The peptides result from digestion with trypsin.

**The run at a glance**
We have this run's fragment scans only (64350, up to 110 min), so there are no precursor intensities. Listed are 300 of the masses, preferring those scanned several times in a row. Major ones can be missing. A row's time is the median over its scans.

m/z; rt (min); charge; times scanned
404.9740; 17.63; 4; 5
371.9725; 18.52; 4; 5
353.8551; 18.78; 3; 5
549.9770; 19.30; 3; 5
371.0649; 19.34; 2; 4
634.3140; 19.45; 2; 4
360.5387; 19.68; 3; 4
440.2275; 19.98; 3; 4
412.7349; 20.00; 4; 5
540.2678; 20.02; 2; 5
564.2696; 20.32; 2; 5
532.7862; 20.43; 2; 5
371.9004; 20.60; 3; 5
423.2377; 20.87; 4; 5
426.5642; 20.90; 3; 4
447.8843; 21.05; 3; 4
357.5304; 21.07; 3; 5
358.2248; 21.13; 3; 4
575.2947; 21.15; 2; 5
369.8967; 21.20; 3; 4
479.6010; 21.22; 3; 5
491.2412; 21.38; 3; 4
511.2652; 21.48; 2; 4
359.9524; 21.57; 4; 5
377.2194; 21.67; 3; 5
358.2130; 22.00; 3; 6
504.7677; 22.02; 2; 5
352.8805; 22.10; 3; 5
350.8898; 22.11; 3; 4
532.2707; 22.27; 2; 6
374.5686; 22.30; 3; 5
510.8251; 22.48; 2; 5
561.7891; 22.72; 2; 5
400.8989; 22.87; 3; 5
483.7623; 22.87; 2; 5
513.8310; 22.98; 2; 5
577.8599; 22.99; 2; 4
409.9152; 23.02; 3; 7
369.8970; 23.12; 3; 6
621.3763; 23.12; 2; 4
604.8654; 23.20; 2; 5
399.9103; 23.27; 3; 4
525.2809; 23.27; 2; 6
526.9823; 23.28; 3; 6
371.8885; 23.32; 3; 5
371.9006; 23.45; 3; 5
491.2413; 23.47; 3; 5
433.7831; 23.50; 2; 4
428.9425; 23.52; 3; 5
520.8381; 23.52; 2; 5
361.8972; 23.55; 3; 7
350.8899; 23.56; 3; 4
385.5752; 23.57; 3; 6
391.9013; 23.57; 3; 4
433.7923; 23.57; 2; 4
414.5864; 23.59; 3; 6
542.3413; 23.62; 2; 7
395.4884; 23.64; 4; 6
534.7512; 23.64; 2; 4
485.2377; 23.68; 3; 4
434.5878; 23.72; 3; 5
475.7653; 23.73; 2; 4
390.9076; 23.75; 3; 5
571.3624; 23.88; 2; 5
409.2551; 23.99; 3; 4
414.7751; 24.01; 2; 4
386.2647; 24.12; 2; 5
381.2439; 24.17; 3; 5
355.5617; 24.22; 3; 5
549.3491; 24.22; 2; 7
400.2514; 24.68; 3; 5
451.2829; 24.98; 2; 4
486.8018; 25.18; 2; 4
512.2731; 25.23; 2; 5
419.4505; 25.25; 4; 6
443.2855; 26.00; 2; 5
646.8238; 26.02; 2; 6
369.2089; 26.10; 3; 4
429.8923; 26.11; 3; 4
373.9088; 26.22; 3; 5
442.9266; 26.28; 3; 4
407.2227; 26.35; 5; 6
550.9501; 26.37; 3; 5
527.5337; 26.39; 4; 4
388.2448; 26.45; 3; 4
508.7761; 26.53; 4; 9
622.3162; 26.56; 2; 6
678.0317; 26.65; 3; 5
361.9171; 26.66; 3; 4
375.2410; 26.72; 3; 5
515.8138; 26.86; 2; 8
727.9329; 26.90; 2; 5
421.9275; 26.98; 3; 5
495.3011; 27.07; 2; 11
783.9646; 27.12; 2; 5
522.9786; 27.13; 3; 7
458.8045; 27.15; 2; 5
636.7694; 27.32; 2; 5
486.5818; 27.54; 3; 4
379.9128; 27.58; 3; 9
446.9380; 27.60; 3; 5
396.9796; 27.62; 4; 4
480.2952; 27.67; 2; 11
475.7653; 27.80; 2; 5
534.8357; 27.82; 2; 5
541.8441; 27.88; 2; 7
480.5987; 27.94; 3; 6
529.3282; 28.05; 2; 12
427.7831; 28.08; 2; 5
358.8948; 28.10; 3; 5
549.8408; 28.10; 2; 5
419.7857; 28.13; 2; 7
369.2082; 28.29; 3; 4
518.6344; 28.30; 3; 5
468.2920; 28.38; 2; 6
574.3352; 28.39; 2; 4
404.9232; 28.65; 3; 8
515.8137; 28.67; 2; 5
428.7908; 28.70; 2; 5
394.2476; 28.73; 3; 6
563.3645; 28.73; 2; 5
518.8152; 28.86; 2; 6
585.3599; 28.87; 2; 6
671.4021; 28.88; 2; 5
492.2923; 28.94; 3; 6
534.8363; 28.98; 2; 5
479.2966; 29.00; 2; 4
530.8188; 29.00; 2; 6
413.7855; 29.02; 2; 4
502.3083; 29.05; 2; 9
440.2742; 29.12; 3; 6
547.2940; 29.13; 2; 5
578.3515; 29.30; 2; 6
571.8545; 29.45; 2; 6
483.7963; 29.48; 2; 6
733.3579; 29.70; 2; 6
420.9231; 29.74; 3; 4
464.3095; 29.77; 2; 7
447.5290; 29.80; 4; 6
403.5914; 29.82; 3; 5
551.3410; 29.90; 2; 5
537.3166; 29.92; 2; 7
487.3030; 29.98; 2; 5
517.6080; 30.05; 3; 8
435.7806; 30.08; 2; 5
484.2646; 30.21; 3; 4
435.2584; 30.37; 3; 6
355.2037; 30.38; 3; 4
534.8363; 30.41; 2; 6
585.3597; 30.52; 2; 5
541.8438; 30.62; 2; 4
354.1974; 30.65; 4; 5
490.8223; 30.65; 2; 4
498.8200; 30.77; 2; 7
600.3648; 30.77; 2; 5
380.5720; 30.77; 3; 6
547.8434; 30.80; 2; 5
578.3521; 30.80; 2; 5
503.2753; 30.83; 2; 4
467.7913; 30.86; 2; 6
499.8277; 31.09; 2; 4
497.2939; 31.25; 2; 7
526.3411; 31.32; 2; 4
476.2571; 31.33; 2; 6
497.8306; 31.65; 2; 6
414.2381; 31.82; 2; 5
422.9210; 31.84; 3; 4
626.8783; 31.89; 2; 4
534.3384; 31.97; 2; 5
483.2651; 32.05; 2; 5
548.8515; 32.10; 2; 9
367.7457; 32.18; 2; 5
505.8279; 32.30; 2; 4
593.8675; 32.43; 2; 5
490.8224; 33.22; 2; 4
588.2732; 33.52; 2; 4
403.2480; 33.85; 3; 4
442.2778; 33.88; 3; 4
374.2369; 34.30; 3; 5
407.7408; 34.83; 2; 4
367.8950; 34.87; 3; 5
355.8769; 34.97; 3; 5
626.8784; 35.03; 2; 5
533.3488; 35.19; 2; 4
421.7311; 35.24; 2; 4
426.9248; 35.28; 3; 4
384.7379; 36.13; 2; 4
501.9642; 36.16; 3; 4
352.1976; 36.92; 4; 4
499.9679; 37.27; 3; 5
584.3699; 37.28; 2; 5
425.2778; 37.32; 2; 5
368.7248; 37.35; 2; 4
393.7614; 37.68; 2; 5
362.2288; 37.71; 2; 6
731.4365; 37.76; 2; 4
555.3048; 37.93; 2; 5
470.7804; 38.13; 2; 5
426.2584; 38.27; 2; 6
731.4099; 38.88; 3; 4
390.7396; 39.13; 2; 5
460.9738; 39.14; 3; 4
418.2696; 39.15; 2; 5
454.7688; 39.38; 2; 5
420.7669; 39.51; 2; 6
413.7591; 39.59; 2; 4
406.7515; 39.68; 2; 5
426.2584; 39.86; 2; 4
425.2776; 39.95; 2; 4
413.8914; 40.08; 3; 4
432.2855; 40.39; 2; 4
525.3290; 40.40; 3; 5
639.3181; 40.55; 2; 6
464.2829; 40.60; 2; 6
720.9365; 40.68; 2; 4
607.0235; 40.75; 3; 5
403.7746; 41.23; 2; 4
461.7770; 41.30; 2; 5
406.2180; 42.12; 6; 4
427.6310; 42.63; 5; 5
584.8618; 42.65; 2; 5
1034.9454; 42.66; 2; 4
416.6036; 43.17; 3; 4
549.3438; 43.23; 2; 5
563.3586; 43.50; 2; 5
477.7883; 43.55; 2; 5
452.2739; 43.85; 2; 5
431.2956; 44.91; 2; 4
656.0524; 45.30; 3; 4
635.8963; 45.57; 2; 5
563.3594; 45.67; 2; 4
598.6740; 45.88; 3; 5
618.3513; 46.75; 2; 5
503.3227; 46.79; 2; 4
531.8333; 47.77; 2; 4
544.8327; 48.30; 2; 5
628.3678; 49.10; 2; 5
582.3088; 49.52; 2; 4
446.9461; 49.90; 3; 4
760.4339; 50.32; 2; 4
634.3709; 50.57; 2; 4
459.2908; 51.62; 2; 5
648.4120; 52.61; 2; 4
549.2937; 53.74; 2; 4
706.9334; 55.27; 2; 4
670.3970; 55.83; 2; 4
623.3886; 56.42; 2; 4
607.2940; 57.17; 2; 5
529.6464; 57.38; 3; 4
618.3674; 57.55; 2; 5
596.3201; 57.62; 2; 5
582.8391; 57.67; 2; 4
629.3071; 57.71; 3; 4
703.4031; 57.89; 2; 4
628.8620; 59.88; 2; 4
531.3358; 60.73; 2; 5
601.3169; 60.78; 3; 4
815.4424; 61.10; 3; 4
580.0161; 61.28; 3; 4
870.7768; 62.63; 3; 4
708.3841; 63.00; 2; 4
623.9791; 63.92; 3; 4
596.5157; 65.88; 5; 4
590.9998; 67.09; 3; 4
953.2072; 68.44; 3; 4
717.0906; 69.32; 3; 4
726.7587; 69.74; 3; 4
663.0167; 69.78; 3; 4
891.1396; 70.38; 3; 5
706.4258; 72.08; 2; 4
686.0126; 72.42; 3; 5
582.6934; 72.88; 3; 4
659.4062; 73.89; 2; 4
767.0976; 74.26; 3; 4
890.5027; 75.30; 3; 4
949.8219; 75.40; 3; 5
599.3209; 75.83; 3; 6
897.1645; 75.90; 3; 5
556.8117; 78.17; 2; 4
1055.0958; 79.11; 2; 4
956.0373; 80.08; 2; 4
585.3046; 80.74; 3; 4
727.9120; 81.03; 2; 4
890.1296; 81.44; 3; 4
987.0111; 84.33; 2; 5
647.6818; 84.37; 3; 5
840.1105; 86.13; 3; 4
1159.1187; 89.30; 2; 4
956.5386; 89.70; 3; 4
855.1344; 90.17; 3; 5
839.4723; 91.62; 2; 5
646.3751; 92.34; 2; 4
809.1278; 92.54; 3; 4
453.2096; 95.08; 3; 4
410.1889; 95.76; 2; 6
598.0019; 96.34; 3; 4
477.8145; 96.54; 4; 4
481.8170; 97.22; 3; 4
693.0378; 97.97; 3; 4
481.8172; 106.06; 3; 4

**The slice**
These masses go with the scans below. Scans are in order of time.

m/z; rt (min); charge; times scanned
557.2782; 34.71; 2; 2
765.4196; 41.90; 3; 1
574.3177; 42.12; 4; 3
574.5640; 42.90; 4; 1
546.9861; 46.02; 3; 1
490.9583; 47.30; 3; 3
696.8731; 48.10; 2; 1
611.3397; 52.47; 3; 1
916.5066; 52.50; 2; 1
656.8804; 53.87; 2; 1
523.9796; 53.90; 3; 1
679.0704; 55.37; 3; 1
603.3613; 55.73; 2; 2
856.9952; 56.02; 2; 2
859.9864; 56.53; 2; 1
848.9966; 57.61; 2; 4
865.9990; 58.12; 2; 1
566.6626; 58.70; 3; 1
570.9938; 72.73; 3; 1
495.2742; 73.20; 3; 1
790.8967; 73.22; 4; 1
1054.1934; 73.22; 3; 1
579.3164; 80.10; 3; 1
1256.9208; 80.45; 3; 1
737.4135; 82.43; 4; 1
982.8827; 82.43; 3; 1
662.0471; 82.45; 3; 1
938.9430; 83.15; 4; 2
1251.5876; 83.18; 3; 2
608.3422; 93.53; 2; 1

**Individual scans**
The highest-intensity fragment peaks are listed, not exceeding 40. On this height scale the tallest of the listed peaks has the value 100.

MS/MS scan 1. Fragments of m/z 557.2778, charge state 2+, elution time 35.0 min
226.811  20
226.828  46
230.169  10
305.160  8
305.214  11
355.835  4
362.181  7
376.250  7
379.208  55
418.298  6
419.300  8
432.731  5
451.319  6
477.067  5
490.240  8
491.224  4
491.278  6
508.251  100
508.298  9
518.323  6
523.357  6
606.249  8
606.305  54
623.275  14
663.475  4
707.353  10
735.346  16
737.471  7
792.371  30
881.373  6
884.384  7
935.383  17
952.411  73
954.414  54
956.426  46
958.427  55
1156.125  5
What each peak is: {"379.208": "y3", "508.251": "y4", "623.275": "y5", "491.278": "b2", "606.305": "b3", "735.346": "b4", "792.371": "b5", "305.160": "y2-17", "362.181": "y3-17", "490.240": "y4-18", "491.224": "y4-17", "606.249": "y5-17", "707.353": "a4", "305.214": "tag ion"}
Top candidate: (+304.21)-GEDEGFR
Match probability: 0.98
Alternatives: none in contention

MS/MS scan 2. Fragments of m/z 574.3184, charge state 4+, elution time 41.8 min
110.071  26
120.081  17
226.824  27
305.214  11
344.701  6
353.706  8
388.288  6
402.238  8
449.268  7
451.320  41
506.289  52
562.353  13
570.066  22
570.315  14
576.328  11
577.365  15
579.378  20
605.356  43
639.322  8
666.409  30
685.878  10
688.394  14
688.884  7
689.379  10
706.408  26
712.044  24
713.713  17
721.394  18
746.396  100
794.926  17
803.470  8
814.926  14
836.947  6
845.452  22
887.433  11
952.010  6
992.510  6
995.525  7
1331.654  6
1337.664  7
What each peak is: {"451.320": "y1", "579.378": "y2", "666.409": "y3", "803.470": "y4", "402.238": "y4^2+", "685.878": "y9^2+", "721.394": "y10^2+", "794.926": "y11^2+", "845.452": "y12^2+", "952.010": "y15^2+", "449.268": "b2", "506.289": "b3", "605.356": "b4", "706.408": "b5", "576.328": "b9^2+", "688.884": "b11^2+", "746.396": "b12^2+", "814.926": "b13^2+", "562.353": "y2-17", "688.394": "b5-18", "577.365": "a4", "570.066": "precursor-17^4+", "110.071": "immonium H", "120.081": "immonium F", "305.214": "tag ion", "570.315": "precursor-17^4+ 13C"}
Top candidate: (+304.21)-SGGVTFAARPQDHSQK(+304.21)
Match probability: 0.99
Alternatives: none in contention

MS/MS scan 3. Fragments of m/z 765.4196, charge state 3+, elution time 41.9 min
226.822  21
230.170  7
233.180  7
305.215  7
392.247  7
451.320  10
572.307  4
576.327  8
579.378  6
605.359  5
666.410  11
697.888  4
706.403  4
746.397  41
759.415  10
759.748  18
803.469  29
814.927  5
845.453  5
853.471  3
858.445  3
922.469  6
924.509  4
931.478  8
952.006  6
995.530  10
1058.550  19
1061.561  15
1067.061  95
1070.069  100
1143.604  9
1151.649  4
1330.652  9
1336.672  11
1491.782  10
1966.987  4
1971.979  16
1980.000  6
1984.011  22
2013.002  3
Same neutral mass as scan 2, in a different charge state and at about the same time. Recurring here: that scan's b12^2+, b13^2+, y1, y2, y3, y4, y12^2+ and y15^2+.
What each peak is: {"451.320": "y1", "579.378": "y2", "666.410": "y3", "803.469": "y4", "1143.604": "y7", "572.307": "y7^2+", "845.453": "y12^2+", "952.006": "y15^2+", "392.247": "b1", "605.359": "b4", "706.403": "b5", "853.471": "b6", "924.509": "b7", "1151.649": "b9", "576.327": "b9^2+", "1491.782": "b12", "746.397": "b12^2+", "814.927": "b13^2+", "858.445": "b14^2+", "922.469": "b15^2+", "759.415": "precursor-18^3+", "759.748": "precursor-17^3+", "305.215": "tag ion"}
Top candidate: (+304.21)-SGGVTFAARPQDHSQK(+304.21)
Match probability: 0.99
Alternatives: none in contention

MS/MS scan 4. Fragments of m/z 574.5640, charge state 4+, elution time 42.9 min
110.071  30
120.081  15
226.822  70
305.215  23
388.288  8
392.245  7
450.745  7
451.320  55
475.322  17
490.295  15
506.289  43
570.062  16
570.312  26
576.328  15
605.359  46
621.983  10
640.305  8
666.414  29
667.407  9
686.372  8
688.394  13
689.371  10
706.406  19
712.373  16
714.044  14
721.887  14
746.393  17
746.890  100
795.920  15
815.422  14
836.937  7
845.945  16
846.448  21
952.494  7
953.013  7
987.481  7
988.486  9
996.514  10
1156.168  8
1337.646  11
Relative to scan 2, this peptide measures about 0.98 Da heavier. Recurring here: that scan's b3, b4, b5, b9^2+, y1 and y3. Moved by the same mass, divided by the ion's charge: that scan's b11^2+ to 689.371, b12^2+ to 746.890, b13^2+ to 815.422, y9^2+ to 686.372, y10^2+ to 721.887.
What each peak is: {"451.320": "y1", "666.414": "y3", "686.372": "y9^2+", "721.887": "y10^2+", "845.945": "y12^2+", "952.494": "y15^2+", "392.245": "b1", "506.289": "b3", "605.359": "b4", "706.406": "b5", "576.328": "b9^2+", "689.371": "b11^2+", "746.890": "b12^2+", "815.422": "b13^2+", "450.745": "y5-18^2+", "836.937": "y12-18^2+", "688.394": "b5-18", "570.062": "precursor-18^4+", "570.312": "precursor-17^4+", "110.071": "immonium H", "120.081": "immonium F", "305.215": "tag ion", "846.448": "y12^2+ 13C"}
Top candidate: (+304.21)-SGGVTFAARPQ(+0.98)DHSQK(+304.21)
Match probability: 0.95
Alternatives: none in contention

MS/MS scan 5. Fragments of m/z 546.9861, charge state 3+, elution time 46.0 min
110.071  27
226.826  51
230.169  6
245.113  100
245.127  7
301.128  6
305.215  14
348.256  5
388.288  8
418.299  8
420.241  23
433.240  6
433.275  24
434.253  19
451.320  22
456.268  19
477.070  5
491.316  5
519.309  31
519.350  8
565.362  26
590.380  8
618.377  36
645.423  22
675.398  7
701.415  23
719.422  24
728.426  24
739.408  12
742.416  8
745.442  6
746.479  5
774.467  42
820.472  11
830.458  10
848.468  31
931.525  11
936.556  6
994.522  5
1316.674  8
What each peak is: {"451.320": "y1", "565.362": "y2", "728.426": "y3", "433.240": "y4^2+", "994.522": "y5", "433.275": "b1", "645.423": "b3", "774.467": "b4", "456.268": "b5^2+", "848.468": "y4-17", "110.071": "immonium H", "305.215": "tag ion"}
Top candidate: (+304.21)-QLVEHYNK(+304.21)
Match probability: 0.99
Alternatives: none in contention

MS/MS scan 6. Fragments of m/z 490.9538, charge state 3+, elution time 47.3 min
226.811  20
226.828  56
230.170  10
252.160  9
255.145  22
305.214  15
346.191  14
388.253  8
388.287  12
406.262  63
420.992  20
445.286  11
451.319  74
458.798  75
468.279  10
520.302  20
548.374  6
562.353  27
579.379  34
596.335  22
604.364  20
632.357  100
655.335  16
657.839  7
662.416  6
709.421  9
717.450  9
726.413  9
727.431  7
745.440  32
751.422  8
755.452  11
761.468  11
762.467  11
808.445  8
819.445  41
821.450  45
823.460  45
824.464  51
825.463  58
What each peak is: {"451.319": "y1", "579.379": "y2", "726.413": "y3", "406.262": "b1", "632.357": "b3", "745.440": "b4", "562.353": "y2-17", "662.416": "y3-64", "727.431": "b4-18", "604.364": "a3", "717.450": "a4", "305.214": "tag ion"}
Top candidate: (+304.21)-TPELM(+15.99)QK(+304.21)
Match probability: 0.99
Alternatives: none in contention

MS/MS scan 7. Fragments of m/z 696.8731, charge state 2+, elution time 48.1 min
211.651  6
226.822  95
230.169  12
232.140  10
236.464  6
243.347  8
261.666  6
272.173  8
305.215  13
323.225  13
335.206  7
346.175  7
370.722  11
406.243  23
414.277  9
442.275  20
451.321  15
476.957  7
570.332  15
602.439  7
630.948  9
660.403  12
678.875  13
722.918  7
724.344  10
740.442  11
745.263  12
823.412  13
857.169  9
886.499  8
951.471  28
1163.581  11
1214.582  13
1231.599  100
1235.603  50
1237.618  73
What each peak is: {"724.344": "y6", "823.412": "y7", "951.471": "y8", "442.275": "b1", "570.332": "b2", "740.442": "b4", "370.722": "b4^2+", "406.243": "b5^2+", "414.277": "a1", "305.215": "tag ion"}
Top candidate: (+304.21)-HQVAAFMER
Match probability: 0.99
Alternatives: none in contention

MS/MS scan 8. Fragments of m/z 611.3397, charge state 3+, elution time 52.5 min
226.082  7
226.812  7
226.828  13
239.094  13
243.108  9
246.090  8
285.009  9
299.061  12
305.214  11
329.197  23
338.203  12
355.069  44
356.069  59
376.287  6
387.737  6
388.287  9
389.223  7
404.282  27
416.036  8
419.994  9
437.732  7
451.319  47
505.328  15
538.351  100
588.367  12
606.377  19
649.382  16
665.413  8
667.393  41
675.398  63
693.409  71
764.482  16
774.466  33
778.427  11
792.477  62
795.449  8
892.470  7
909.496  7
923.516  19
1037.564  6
What each peak is: {"451.319": "y1", "538.351": "y2", "667.393": "y3", "795.449": "y4", "909.496": "y5", "404.282": "b1", "505.328": "b2", "606.377": "b3", "693.409": "b4", "792.477": "b5", "923.516": "b6", "1037.564": "b7", "649.382": "y3-18", "778.427": "y4-17", "389.223": "y4-18^2+", "892.470": "y5-17", "588.367": "b3-18", "675.398": "b4-18", "774.466": "b5-18", "376.287": "a1", "665.413": "a4", "764.482": "a5", "243.108": "int. NQ", "246.090": "int. MN", "305.214": "tag ion"}
Top candidate: (+304.21)-VTTSVMNQESK(+304.21)
Match probability: 0.99
Alternatives: none in contention

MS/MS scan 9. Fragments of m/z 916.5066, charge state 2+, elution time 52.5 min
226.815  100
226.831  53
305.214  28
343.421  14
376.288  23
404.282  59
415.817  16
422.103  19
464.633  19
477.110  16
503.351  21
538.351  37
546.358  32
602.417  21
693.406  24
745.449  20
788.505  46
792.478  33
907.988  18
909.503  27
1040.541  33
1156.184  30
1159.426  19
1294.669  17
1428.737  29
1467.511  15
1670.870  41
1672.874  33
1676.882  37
The same neutral mass as scan 8, at another charge and at about the same time. Shared peaks include that scan's b1, b4, b5, y2 and y5.
What each peak is: {"538.351": "y2", "909.503": "y5", "1040.541": "y6", "1428.737": "y10", "404.282": "b1", "693.406": "b4", "792.478": "b5", "1294.669": "b9", "376.288": "a1", "907.988": "precursor-17^2+", "305.214": "tag ion"}
Top candidate: (+304.21)-VTTSVMNQESK(+304.21)
Match probability: 0.99
Alternatives: none in contention

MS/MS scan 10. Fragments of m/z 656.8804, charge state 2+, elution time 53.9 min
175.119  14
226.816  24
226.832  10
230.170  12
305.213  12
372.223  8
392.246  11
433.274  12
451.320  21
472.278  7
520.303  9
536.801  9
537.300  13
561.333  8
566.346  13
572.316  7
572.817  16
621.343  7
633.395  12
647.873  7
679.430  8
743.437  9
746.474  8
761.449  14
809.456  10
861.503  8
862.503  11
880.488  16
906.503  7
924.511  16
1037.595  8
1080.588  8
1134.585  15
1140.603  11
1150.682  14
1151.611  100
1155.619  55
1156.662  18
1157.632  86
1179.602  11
What each peak is: {"175.119": "y1", "809.456": "y7", "880.488": "y8", "433.274": "b1", "561.333": "b3", "761.449": "b5", "924.511": "b6", "1037.595": "b7", "372.223": "y3-17", "743.437": "b5-18", "906.503": "b6-18", "647.873": "precursor-18^2+", "305.213": "tag ion"}
Top candidate: (+304.21)-QAGLSYITR
Match probability: 0.99
Alternatives: none in contention

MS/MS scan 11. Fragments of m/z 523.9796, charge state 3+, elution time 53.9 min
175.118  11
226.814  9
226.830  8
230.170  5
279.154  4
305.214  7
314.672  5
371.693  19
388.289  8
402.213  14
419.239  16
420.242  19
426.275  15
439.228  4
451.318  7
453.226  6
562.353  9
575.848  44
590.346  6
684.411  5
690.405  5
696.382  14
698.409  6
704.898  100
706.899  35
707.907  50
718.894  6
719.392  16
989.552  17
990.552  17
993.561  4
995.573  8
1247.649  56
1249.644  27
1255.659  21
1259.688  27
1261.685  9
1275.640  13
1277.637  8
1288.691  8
What each peak is: {"175.118": "y1", "419.239": "y3", "426.275": "y4^2+", "575.848": "y7^2+", "420.242": "b1", "590.346": "b3", "719.392": "b4", "698.409": "b7^2+", "402.213": "y3-17", "562.353": "a3", "305.214": "tag ion"}
Top candidate: (+304.21)-DLGEK(+304.21)PFR
Match probability: 0.99
Alternatives: none in contention

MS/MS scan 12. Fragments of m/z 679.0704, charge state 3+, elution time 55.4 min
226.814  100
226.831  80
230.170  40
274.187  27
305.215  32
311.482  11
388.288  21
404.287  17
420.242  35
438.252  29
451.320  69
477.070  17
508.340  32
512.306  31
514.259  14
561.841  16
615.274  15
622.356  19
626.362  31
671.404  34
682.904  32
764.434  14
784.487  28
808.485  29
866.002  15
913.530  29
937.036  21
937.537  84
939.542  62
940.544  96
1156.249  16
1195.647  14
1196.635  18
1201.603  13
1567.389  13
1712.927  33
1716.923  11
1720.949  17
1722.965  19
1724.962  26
What each peak is: {"451.320": "y1", "508.340": "y2", "671.404": "y3", "784.487": "y4", "808.485": "y9^2+", "420.242": "b1", "512.306": "b4^2+", "626.362": "b6^2+", "682.904": "b7^2+", "764.434": "b8^2+", "305.215": "tag ion"}
Top candidate: (+304.21)-DGNK(+304.21)LDLYGK(+304.21)
Match probability: 0.99
Alternatives: none in contention

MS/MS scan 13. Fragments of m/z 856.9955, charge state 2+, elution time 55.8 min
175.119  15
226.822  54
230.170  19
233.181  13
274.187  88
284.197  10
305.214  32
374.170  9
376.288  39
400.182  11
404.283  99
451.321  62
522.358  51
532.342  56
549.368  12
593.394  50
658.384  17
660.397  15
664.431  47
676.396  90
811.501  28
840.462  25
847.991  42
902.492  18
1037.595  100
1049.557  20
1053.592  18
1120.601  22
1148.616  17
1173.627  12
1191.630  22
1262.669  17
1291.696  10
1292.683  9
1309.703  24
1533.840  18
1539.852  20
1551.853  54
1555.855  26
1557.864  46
What each peak is: {"451.321": "y1", "522.358": "y2", "593.394": "y3", "664.431": "y4", "811.501": "y5", "1053.592": "y7", "1309.703": "y9", "404.283": "b1", "532.342": "b2", "660.397": "b3", "902.492": "b5", "1049.557": "b6", "1120.601": "b7", "1191.630": "b8", "1262.669": "b9", "1291.696": "y9-18", "1292.683": "y9-17", "1173.627": "b8-18", "376.288": "a1", "847.991": "precursor-18^2+", "305.214": "tag ion"}
Top candidate: (+304.21)-VQQP(+15.99)EFAAAK(+304.21)
Match probability: 0.45
Alternatives: other - 0.55

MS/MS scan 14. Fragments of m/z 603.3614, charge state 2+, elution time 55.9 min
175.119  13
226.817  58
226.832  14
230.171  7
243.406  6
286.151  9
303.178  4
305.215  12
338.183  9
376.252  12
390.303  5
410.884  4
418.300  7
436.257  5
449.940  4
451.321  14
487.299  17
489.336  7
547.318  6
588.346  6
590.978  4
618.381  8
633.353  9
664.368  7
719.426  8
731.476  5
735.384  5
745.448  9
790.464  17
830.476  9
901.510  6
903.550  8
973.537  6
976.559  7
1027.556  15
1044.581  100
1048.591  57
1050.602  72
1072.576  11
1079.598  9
What each peak is: {"175.119": "y1", "303.178": "y3", "487.299": "y5", "830.476": "y8", "376.252": "b1", "489.336": "b2", "719.426": "b4", "790.464": "b5", "903.550": "b6", "286.151": "y3-17", "305.215": "tag ion"}
Top candidate: (+304.21)-ALTEAIGAR
Match probability: 0.95
Alternatives: none in contention

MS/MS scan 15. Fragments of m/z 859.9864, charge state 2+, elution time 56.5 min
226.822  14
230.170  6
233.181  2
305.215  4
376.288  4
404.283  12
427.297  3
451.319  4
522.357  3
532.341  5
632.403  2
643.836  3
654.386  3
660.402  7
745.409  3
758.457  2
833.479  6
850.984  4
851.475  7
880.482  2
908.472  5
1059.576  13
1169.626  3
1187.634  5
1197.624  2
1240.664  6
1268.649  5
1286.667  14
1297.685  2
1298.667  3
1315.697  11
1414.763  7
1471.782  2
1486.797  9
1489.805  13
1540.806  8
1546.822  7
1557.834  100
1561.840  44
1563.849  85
What each peak is: {"451.319": "y1", "522.357": "y2", "1059.576": "y7", "1187.634": "y8", "1315.697": "y9", "404.283": "b1", "532.341": "b2", "660.402": "b3", "908.472": "b5", "1197.624": "b8", "1268.649": "b9", "1169.626": "y8-18", "1297.685": "y9-18", "1298.667": "y9-17", "376.288": "a1", "632.403": "a3", "880.482": "a5", "1240.664": "a9", "850.984": "precursor-18^2+", "851.475": "precursor-17^2+", "305.215": "tag ion"}
Top candidate: (+304.21)-VQQPEFAAAK(+304.21) and a sodium ion in place of a proton (+21.982 Da), position not fixed by the fragments
Match probability: 0.90
Alternatives: none in contention

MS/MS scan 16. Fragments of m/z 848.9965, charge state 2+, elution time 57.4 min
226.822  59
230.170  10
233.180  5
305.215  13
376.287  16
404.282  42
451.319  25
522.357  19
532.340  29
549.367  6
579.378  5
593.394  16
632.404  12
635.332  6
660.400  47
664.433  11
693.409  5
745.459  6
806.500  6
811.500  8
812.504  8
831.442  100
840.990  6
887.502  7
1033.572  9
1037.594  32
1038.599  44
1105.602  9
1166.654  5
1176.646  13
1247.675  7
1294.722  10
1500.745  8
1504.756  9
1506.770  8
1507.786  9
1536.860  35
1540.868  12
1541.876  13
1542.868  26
Relative to scan 15, this peptide measures about 21.98 Da lighter. Shared peaks include that scan's b1, b2, b3, y1 and y2. Shifted by that mass: that scan's y7 to 1037.594.
What each peak is: {"451.319": "y1", "522.357": "y2", "593.394": "y3", "664.433": "y4", "811.500": "y5", "1037.594": "y7", "404.282": "b1", "532.340": "b2", "660.400": "b3", "1033.572": "b6", "376.287": "a1", "632.404": "a3", "305.215": "tag ion", "812.504": "y5 13C"}
Top candidate: (+304.21)-VQQPEFAAAK(+304.21)
Match probability: 0.99
Alternatives: none in contention

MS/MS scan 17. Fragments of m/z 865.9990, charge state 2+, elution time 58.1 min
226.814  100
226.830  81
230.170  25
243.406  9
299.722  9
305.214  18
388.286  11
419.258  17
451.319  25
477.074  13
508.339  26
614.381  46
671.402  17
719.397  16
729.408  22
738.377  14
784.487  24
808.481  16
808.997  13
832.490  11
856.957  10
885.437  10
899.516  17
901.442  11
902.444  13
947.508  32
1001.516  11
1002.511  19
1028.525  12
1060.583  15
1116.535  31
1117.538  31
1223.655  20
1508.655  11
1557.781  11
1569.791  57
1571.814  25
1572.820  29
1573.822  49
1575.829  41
Compared with scan 12, this peptide measures about 304.21 Da lighter. Recurring here: scan 12's y1, y2, y3, y4 and y9^2+.
What each peak is: {"451.319": "y1", "508.339": "y2", "671.402": "y3", "784.487": "y4", "899.516": "y5", "808.481": "y9^2+", "719.397": "b4", "947.508": "b6", "1060.583": "b7", "1223.655": "b8", "305.214": "tag ion"}
Top candidate: DGNK(+304.21)LDLYGK(+304.21)
Match probability: 0.99
Alternatives: none in contention

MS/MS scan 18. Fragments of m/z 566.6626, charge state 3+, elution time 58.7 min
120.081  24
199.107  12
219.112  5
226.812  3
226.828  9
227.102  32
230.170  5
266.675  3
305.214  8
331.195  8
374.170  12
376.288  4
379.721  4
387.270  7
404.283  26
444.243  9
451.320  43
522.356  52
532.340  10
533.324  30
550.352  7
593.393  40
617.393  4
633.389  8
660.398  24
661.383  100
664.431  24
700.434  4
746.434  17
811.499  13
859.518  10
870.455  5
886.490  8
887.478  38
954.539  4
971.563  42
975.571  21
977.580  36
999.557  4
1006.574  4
What each peak is: {"451.320": "y1", "522.356": "y2", "593.393": "y3", "664.431": "y4", "811.499": "y5", "404.283": "b1", "533.324": "b2", "661.383": "b3", "887.478": "b5", "870.455": "b5-17", "376.288": "a1", "633.389": "a3", "199.107": "int. PE-28", "219.112": "int. FA", "227.102": "int. PE", "374.170": "int. PEF", "120.081": "immonium F", "305.214": "tag ion"}
Top candidate: (+304.21)-VQ(+0.98)QPEFAAAK(+304.21)
Match probability: 0.50
Alternatives: (+304.21)-VQQ(+0.98)PEFAAAK(+304.21) - 0.50
The fragments leave the site open.

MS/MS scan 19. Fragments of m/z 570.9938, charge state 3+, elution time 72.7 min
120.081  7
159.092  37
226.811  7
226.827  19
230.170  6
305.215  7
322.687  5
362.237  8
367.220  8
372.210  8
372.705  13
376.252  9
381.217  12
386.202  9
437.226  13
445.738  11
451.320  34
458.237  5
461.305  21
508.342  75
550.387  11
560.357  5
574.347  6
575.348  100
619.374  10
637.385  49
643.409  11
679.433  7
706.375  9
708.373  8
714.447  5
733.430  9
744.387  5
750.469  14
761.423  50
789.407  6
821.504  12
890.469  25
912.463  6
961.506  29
What each peak is: {"451.320": "y1", "508.342": "y2", "637.385": "y3", "750.469": "y4", "821.504": "y5", "362.237": "b1", "461.305": "b2", "575.348": "b3", "761.423": "b4", "890.469": "b5", "961.506": "b6", "619.374": "y3-18", "733.430": "a4", "159.092": "immonium W", "305.215": "tag ion"}
Top candidate: (+304.21)-GVNWEALEGK(+304.21)
Match probability: 0.99
Alternatives: none in contention

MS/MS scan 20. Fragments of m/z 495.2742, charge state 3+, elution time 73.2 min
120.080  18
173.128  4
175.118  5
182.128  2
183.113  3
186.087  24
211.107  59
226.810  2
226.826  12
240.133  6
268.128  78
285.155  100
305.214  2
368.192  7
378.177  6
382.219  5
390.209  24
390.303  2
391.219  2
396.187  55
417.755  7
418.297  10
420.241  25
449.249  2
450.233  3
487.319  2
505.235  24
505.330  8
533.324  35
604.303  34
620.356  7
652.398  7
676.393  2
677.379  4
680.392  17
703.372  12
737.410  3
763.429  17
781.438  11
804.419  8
What each peak is: {"175.118": "y1", "390.209": "y3", "505.235": "y4", "604.303": "y5", "703.372": "y6", "804.419": "y7", "420.241": "b1", "533.324": "b2", "680.392": "b3", "781.438": "b4", "763.429": "b4-18", "505.330": "a2", "652.398": "a3", "120.080": "immonium F", "305.214": "tag ion"}
Top candidate: (+304.21)-DLFTVVDSQR
Match probability: 0.99
Alternatives: none in contention

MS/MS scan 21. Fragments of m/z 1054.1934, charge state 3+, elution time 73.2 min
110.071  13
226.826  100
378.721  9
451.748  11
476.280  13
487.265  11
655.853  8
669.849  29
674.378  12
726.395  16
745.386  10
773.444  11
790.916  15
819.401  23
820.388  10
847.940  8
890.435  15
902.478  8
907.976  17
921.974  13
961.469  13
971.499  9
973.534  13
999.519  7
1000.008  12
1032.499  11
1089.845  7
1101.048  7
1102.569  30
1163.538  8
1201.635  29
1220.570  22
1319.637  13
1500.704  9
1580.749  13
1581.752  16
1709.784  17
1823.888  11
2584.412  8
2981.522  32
What each peak is: {"819.401": "y9", "890.435": "y10", "961.469": "y11", "1032.499": "y12", "1163.538": "y13", "1220.570": "y14", "1319.637": "y15", "1580.749": "y18", "1709.784": "y19", "476.280": "b2", "674.378": "b4", "773.444": "b5", "902.478": "b6", "973.534": "b7", "1102.569": "b8", "1201.635": "b9", "669.849": "b10^2+", "726.395": "b11^2+", "790.916": "b12^2+", "847.940": "b14^2+", "999.519": "b17^2+", "110.071": "immonium H", "1581.752": "y18 13C"}
Top candidate: (+304.21)-GNPTVEAEVHLEGGFVGMAAAPSGASTGSR
Match probability: 0.99
Alternatives: none in contention

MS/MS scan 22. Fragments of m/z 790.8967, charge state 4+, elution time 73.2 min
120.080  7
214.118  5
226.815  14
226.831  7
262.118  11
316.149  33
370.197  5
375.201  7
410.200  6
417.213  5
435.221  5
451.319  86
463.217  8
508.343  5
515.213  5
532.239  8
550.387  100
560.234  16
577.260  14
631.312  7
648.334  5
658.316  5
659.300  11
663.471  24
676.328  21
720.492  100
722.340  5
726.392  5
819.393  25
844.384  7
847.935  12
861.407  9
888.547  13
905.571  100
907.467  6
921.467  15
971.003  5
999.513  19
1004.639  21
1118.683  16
Same neutral mass as scan 21, in a different charge state and at about the same time. Recurring here: scan 21's b11^2+, b14^2+, b17^2+ and y9.
What each peak is: {"722.340": "y8", "819.393": "y9", "410.200": "y9^2+", "726.392": "b11^2+", "847.935": "b14^2+", "921.467": "b15^2+", "971.003": "b16^2+", "999.513": "b17^2+", "120.080": "immonium F"}
Top candidate: (+304.21)-GNPTVEAEVHLEGGFVGMAAAPSGASTGSR
Match probability: 0.60
Alternatives: other - 0.40

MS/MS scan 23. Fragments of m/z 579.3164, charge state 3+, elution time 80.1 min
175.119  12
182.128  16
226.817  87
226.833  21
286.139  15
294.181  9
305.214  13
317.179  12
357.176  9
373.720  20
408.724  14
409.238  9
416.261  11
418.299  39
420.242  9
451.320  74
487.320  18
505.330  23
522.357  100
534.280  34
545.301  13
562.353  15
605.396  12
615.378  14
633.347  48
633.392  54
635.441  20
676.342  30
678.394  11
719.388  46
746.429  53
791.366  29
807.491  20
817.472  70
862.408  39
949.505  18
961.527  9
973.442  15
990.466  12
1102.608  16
What each peak is: {"175.119": "y1", "416.261": "y3", "545.301": "y4", "676.342": "y5", "791.366": "y6", "862.408": "y7", "990.466": "y8", "418.299": "b1", "505.330": "b2", "633.392": "b3", "973.442": "y8-17", "487.320": "b2-18", "615.378": "b3-18", "605.396": "a3", "305.214": "tag ion"}
Top candidate: (+304.21)-LSQLQADMEQLR
Match probability: 0.99
Alternatives: none in contention

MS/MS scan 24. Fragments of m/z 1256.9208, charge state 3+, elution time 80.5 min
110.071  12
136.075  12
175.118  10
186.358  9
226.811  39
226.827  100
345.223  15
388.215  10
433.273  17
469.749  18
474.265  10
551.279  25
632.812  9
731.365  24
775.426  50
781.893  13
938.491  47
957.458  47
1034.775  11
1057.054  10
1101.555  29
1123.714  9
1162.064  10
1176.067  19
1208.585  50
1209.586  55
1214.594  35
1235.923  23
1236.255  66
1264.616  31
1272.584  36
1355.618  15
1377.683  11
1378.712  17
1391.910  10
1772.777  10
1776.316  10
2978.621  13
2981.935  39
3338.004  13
What each peak is: {"175.118": "y1", "345.223": "y3", "474.265": "y4", "731.365": "y7", "957.458": "y9", "1272.584": "y12", "433.273": "b1", "775.426": "b4", "938.491": "b5", "1101.555": "b6", "1264.616": "b7", "1377.683": "b8", "1208.585": "y12-64", "1355.618": "y13-64", "110.071": "immonium H", "136.075": "immonium Y", "1209.586": "y12-64 13C"}
Top candidate: (+304.21)-QENVYYYITTLNENYHM(+15.99)PAM(+15.99)PEGAEEGIR
Match probability: 0.90
Alternatives: none in contention

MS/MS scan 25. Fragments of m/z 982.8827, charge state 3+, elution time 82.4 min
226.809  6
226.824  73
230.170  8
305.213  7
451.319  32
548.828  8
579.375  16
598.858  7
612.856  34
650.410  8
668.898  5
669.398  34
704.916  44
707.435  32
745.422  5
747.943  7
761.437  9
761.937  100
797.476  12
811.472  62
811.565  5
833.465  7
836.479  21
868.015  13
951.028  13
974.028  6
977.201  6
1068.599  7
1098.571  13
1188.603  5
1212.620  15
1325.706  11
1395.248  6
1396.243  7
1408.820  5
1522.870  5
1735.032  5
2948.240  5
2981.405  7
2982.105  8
What each peak is: {"451.319": "y1", "579.375": "y2", "650.410": "y3", "707.435": "y4", "836.479": "y5", "1098.571": "y7", "1212.620": "y8", "1325.706": "y9", "548.828": "b4^2+", "612.856": "b5^2+", "669.398": "b6^2+", "1408.820": "b7", "704.916": "b7^2+", "1522.870": "b8", "761.937": "b8^2+", "811.472": "b9^2+", "1735.032": "b10", "868.015": "b10^2+", "974.028": "b12-17^2+", "977.201": "precursor-17^3+", "305.213": "tag ion"}
Top candidate: (+304.21)-K(+304.21)TEEQLANVLNDFEGAQK(+304.21)
Match probability: 0.99
Alternatives: none in contention

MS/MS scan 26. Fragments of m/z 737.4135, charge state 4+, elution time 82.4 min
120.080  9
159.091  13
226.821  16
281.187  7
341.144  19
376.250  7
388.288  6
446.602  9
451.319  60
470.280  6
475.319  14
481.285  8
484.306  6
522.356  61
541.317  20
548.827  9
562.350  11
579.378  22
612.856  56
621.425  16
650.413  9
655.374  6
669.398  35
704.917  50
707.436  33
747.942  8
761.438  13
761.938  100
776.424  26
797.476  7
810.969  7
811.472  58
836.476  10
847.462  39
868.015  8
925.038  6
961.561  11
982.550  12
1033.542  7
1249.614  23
The same neutral mass as scan 25, in a different charge state and at about the same time. Recurring here: scan 25's b8^2+, b9^2+, b10^2+, y1, y2, y3, y4 and y5.
What each peak is: {"451.319": "y1", "579.378": "y2", "650.413": "y3", "707.436": "y4", "836.476": "y5", "484.306": "b3^2+", "548.827": "b4^2+", "612.856": "b5^2+", "669.398": "b6^2+", "704.917": "b7^2+", "761.938": "b8^2+", "811.472": "b9^2+", "868.015": "b10^2+", "925.038": "b11^2+", "982.550": "b12^2+", "562.350": "y2-17", "120.080": "immonium F"}
Top candidate: (+304.21)-K(+304.21)TEEQLANVLNDFEGAQK(+304.21)
Match probability: 0.99
Alternatives: none in contention
Probably co-isolated: (+304.21)-AVWDAWTDPDQVAK(+304.21) (3+), giving b2 475.319, y2 522.356, y3 621.425, b4 776.424, b5 847.462, y6 961.561, b6 1033.542, b8 1249.614

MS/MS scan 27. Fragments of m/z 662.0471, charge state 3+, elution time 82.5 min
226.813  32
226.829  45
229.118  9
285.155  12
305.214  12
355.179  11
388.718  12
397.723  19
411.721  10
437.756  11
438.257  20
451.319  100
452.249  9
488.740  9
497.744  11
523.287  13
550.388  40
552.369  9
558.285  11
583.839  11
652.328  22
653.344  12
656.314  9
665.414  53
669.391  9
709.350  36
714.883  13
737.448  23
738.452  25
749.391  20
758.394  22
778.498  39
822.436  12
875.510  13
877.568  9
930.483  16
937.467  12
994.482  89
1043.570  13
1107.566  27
What each peak is: {"451.319": "y1", "550.388": "y2", "665.414": "y3", "778.498": "y4", "877.568": "y5", "452.249": "b1", "523.287": "b2", "652.328": "b3", "709.350": "b4", "822.436": "b5", "937.467": "b6", "994.482": "b7", "1107.566": "b8", "930.483": "b7-64", "1043.570": "b8-64", "229.118": "int. ID", "305.214": "tag ion"}
Top candidate: (+304.21)-M(+15.99)AEGIDGLVLDVK(+304.21)
Match probability: 0.99
Alternatives: none in contention

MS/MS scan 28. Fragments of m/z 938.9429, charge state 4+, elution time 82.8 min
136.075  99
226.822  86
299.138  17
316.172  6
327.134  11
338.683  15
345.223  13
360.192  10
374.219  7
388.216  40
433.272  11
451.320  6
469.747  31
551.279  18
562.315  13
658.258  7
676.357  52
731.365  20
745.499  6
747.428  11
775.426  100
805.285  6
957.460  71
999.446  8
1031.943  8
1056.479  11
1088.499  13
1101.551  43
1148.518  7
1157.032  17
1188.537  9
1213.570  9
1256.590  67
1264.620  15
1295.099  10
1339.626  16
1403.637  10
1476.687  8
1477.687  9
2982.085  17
Relative to scan 24, the neutral mass is about 16.00 Da lighter. Recurring here: scan 24's b1, b4, b6, b7, y3, y7 and y9. Shifted by that mass: that scan's y12 to 1256.590.
What each peak is: {"345.223": "y3", "731.365": "y7", "957.460": "y9", "1088.499": "y10", "1256.590": "y12", "1403.637": "y13", "1188.537": "y21^2+", "433.272": "b1", "562.315": "b2", "676.357": "b3", "775.426": "b4", "1101.551": "b6", "1264.620": "b7", "1339.626": "y13-64", "1476.687": "y14-64", "747.428": "a4", "299.138": "int. YY-28", "327.134": "int. YY", "136.075": "immonium Y", "1477.687": "y14-64 13C"}
Top candidate: (+304.21)-QENVYYYITTLNENYHM(+15.99)PAMPEGAEEGIR
Match probability: 0.90
Alternatives: none in contention

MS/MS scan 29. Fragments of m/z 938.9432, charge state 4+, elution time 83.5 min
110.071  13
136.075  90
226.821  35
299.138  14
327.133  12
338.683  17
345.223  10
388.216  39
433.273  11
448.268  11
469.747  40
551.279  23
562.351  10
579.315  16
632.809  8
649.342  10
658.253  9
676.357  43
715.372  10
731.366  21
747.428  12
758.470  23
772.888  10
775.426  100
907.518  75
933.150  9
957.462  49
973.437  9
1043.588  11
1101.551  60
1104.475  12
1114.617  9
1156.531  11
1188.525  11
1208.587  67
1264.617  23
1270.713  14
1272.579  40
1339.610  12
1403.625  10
Same precursor as scan 28. A modification may sit on another residue here, which would move the fragments between the two sites. The peaks in common include that scan's b4, b6, b7, y3, y7, y9, y13 and y21^2+.
What each peak is: {"345.223": "y3", "731.366": "y7", "957.462": "y9", "1272.579": "y12", "1403.625": "y13", "1188.525": "y21^2+", "433.273": "b1", "676.357": "b3", "775.426": "b4", "1101.551": "b6", "1264.617": "b7", "1208.587": "y12-64", "1156.531": "y21-64^2+", "747.428": "a4", "299.138": "int. YY-28", "327.133": "int. YY", "110.071": "immonium H", "136.075": "immonium Y"}
Top candidate: (+304.21)-QENVYYYITTLNENYHMPAM(+15.99)PEGAEEGIR
Match probability: 0.90
Alternatives: none in contention
Probably co-isolated: (+304.21)-GVTPVHFDSANDGVAAASEAVNLLR (3+), giving b3 562.351, b5 758.470, y10 1043.588, y11 1114.617, y13 1270.713

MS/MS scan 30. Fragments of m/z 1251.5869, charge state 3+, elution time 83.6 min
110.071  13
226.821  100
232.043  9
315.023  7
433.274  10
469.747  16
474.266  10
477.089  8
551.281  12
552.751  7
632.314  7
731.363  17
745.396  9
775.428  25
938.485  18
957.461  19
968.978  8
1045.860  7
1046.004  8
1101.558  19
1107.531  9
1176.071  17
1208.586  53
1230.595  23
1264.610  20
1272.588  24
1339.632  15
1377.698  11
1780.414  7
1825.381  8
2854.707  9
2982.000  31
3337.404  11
Same neutral mass as scan 28, at another charge. A modification may sit on another residue here, which would move the fragments between the two sites. Shared peaks include that scan's b1, b4, b6, b7, y7 and y9.
What each peak is: {"474.266": "y4", "731.363": "y7", "957.461": "y9", "552.751": "y10^2+", "1272.588": "y12", "433.274": "b1", "775.428": "b4", "938.485": "b5", "1101.558": "b6", "1264.610": "b7", "1377.698": "b8", "1208.586": "y12-64", "1339.632": "y13-64", "110.071": "immonium H"}
Top candidate: (+304.21)-QENVYYYITTLNENYHMPAM(+15.99)PEGAEEGIR
Match probability: 0.90
Alternatives: none in contention

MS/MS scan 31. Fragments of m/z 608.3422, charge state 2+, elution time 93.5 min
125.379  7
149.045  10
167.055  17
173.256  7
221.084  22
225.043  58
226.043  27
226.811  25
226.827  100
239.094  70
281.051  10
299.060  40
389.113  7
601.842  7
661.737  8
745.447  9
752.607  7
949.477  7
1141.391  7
What each peak is: no assignments
Top candidate: unassigned

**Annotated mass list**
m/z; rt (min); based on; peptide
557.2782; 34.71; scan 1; (+304.21)-GEDEGFR
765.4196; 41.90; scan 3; (+304.21)-SGGVTFAARPQDHSQK(+304.21)
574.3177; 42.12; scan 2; (+304.21)-SGGVTFAARPQDHSQK(+304.21)
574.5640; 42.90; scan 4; (+304.21)-SGGVTFAARPQ(+0.98)DHSQK(+304.21)
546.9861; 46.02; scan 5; (+304.21)-QLVEHYNK(+304.21)
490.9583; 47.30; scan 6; (+304.21)-TPELM(+15.99)QK(+304.21)
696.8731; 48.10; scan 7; (+304.21)-HQVAAFMER
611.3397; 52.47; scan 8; (+304.21)-VTTSVMNQESK(+304.21)
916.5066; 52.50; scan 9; (+304.21)-VTTSVMNQESK(+304.21)
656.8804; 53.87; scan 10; (+304.21)-QAGLSYITR
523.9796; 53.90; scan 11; (+304.21)-DLGEK(+304.21)PFR
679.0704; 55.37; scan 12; (+304.21)-DGNK(+304.21)LDLYGK(+304.21)
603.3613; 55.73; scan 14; (+304.21)-ALTEAIGAR
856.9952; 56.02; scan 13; (+304.21)-VQQP(+15.99)EFAAAK(+304.21) (only a guess)
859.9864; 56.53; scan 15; (+304.21)-VQQPEFAAAK(+304.21), carrying a sodium ion in place of a proton (+21.982 Da) at an undetermined site
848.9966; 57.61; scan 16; (+304.21)-VQQPEFAAAK(+304.21)
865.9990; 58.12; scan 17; DGNK(+304.21)LDLYGK(+304.21)
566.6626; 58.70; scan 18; (+304.21)-VQ(+0.98)QPEFAAAK(+304.21) (site uncertain)
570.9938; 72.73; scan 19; (+304.21)-GVNWEALEGK(+304.21)
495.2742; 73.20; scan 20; (+304.21)-DLFTVVDSQR
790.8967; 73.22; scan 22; (+304.21)-GNPTVEAEVHLEGGFVGMAAAPSGASTGSR (uncertain)
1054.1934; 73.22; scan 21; (+304.21)-GNPTVEAEVHLEGGFVGMAAAPSGASTGSR
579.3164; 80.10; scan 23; (+304.21)-LSQLQADMEQLR
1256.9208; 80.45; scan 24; (+304.21)-QENVYYYITTLNENYHM(+15.99)PAM(+15.99)PEGAEEGIR
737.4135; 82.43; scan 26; (+304.21)-K(+304.21)TEEQLANVLNDFEGAQK(+304.21)
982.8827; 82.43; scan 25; (+304.21)-K(+304.21)TEEQLANVLNDFEGAQK(+304.21)
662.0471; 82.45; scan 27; (+304.21)-M(+15.99)AEGIDGLVLDVK(+304.21)
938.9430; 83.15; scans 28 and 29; (+304.21)-QENVYYYITTLNENYHM(+15.99)PAMPEGAEEGIR
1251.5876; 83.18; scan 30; (+304.21)-QENVYYYITTLNENYHMPAM(+15.99)PEGAEEGIR
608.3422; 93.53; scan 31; unknown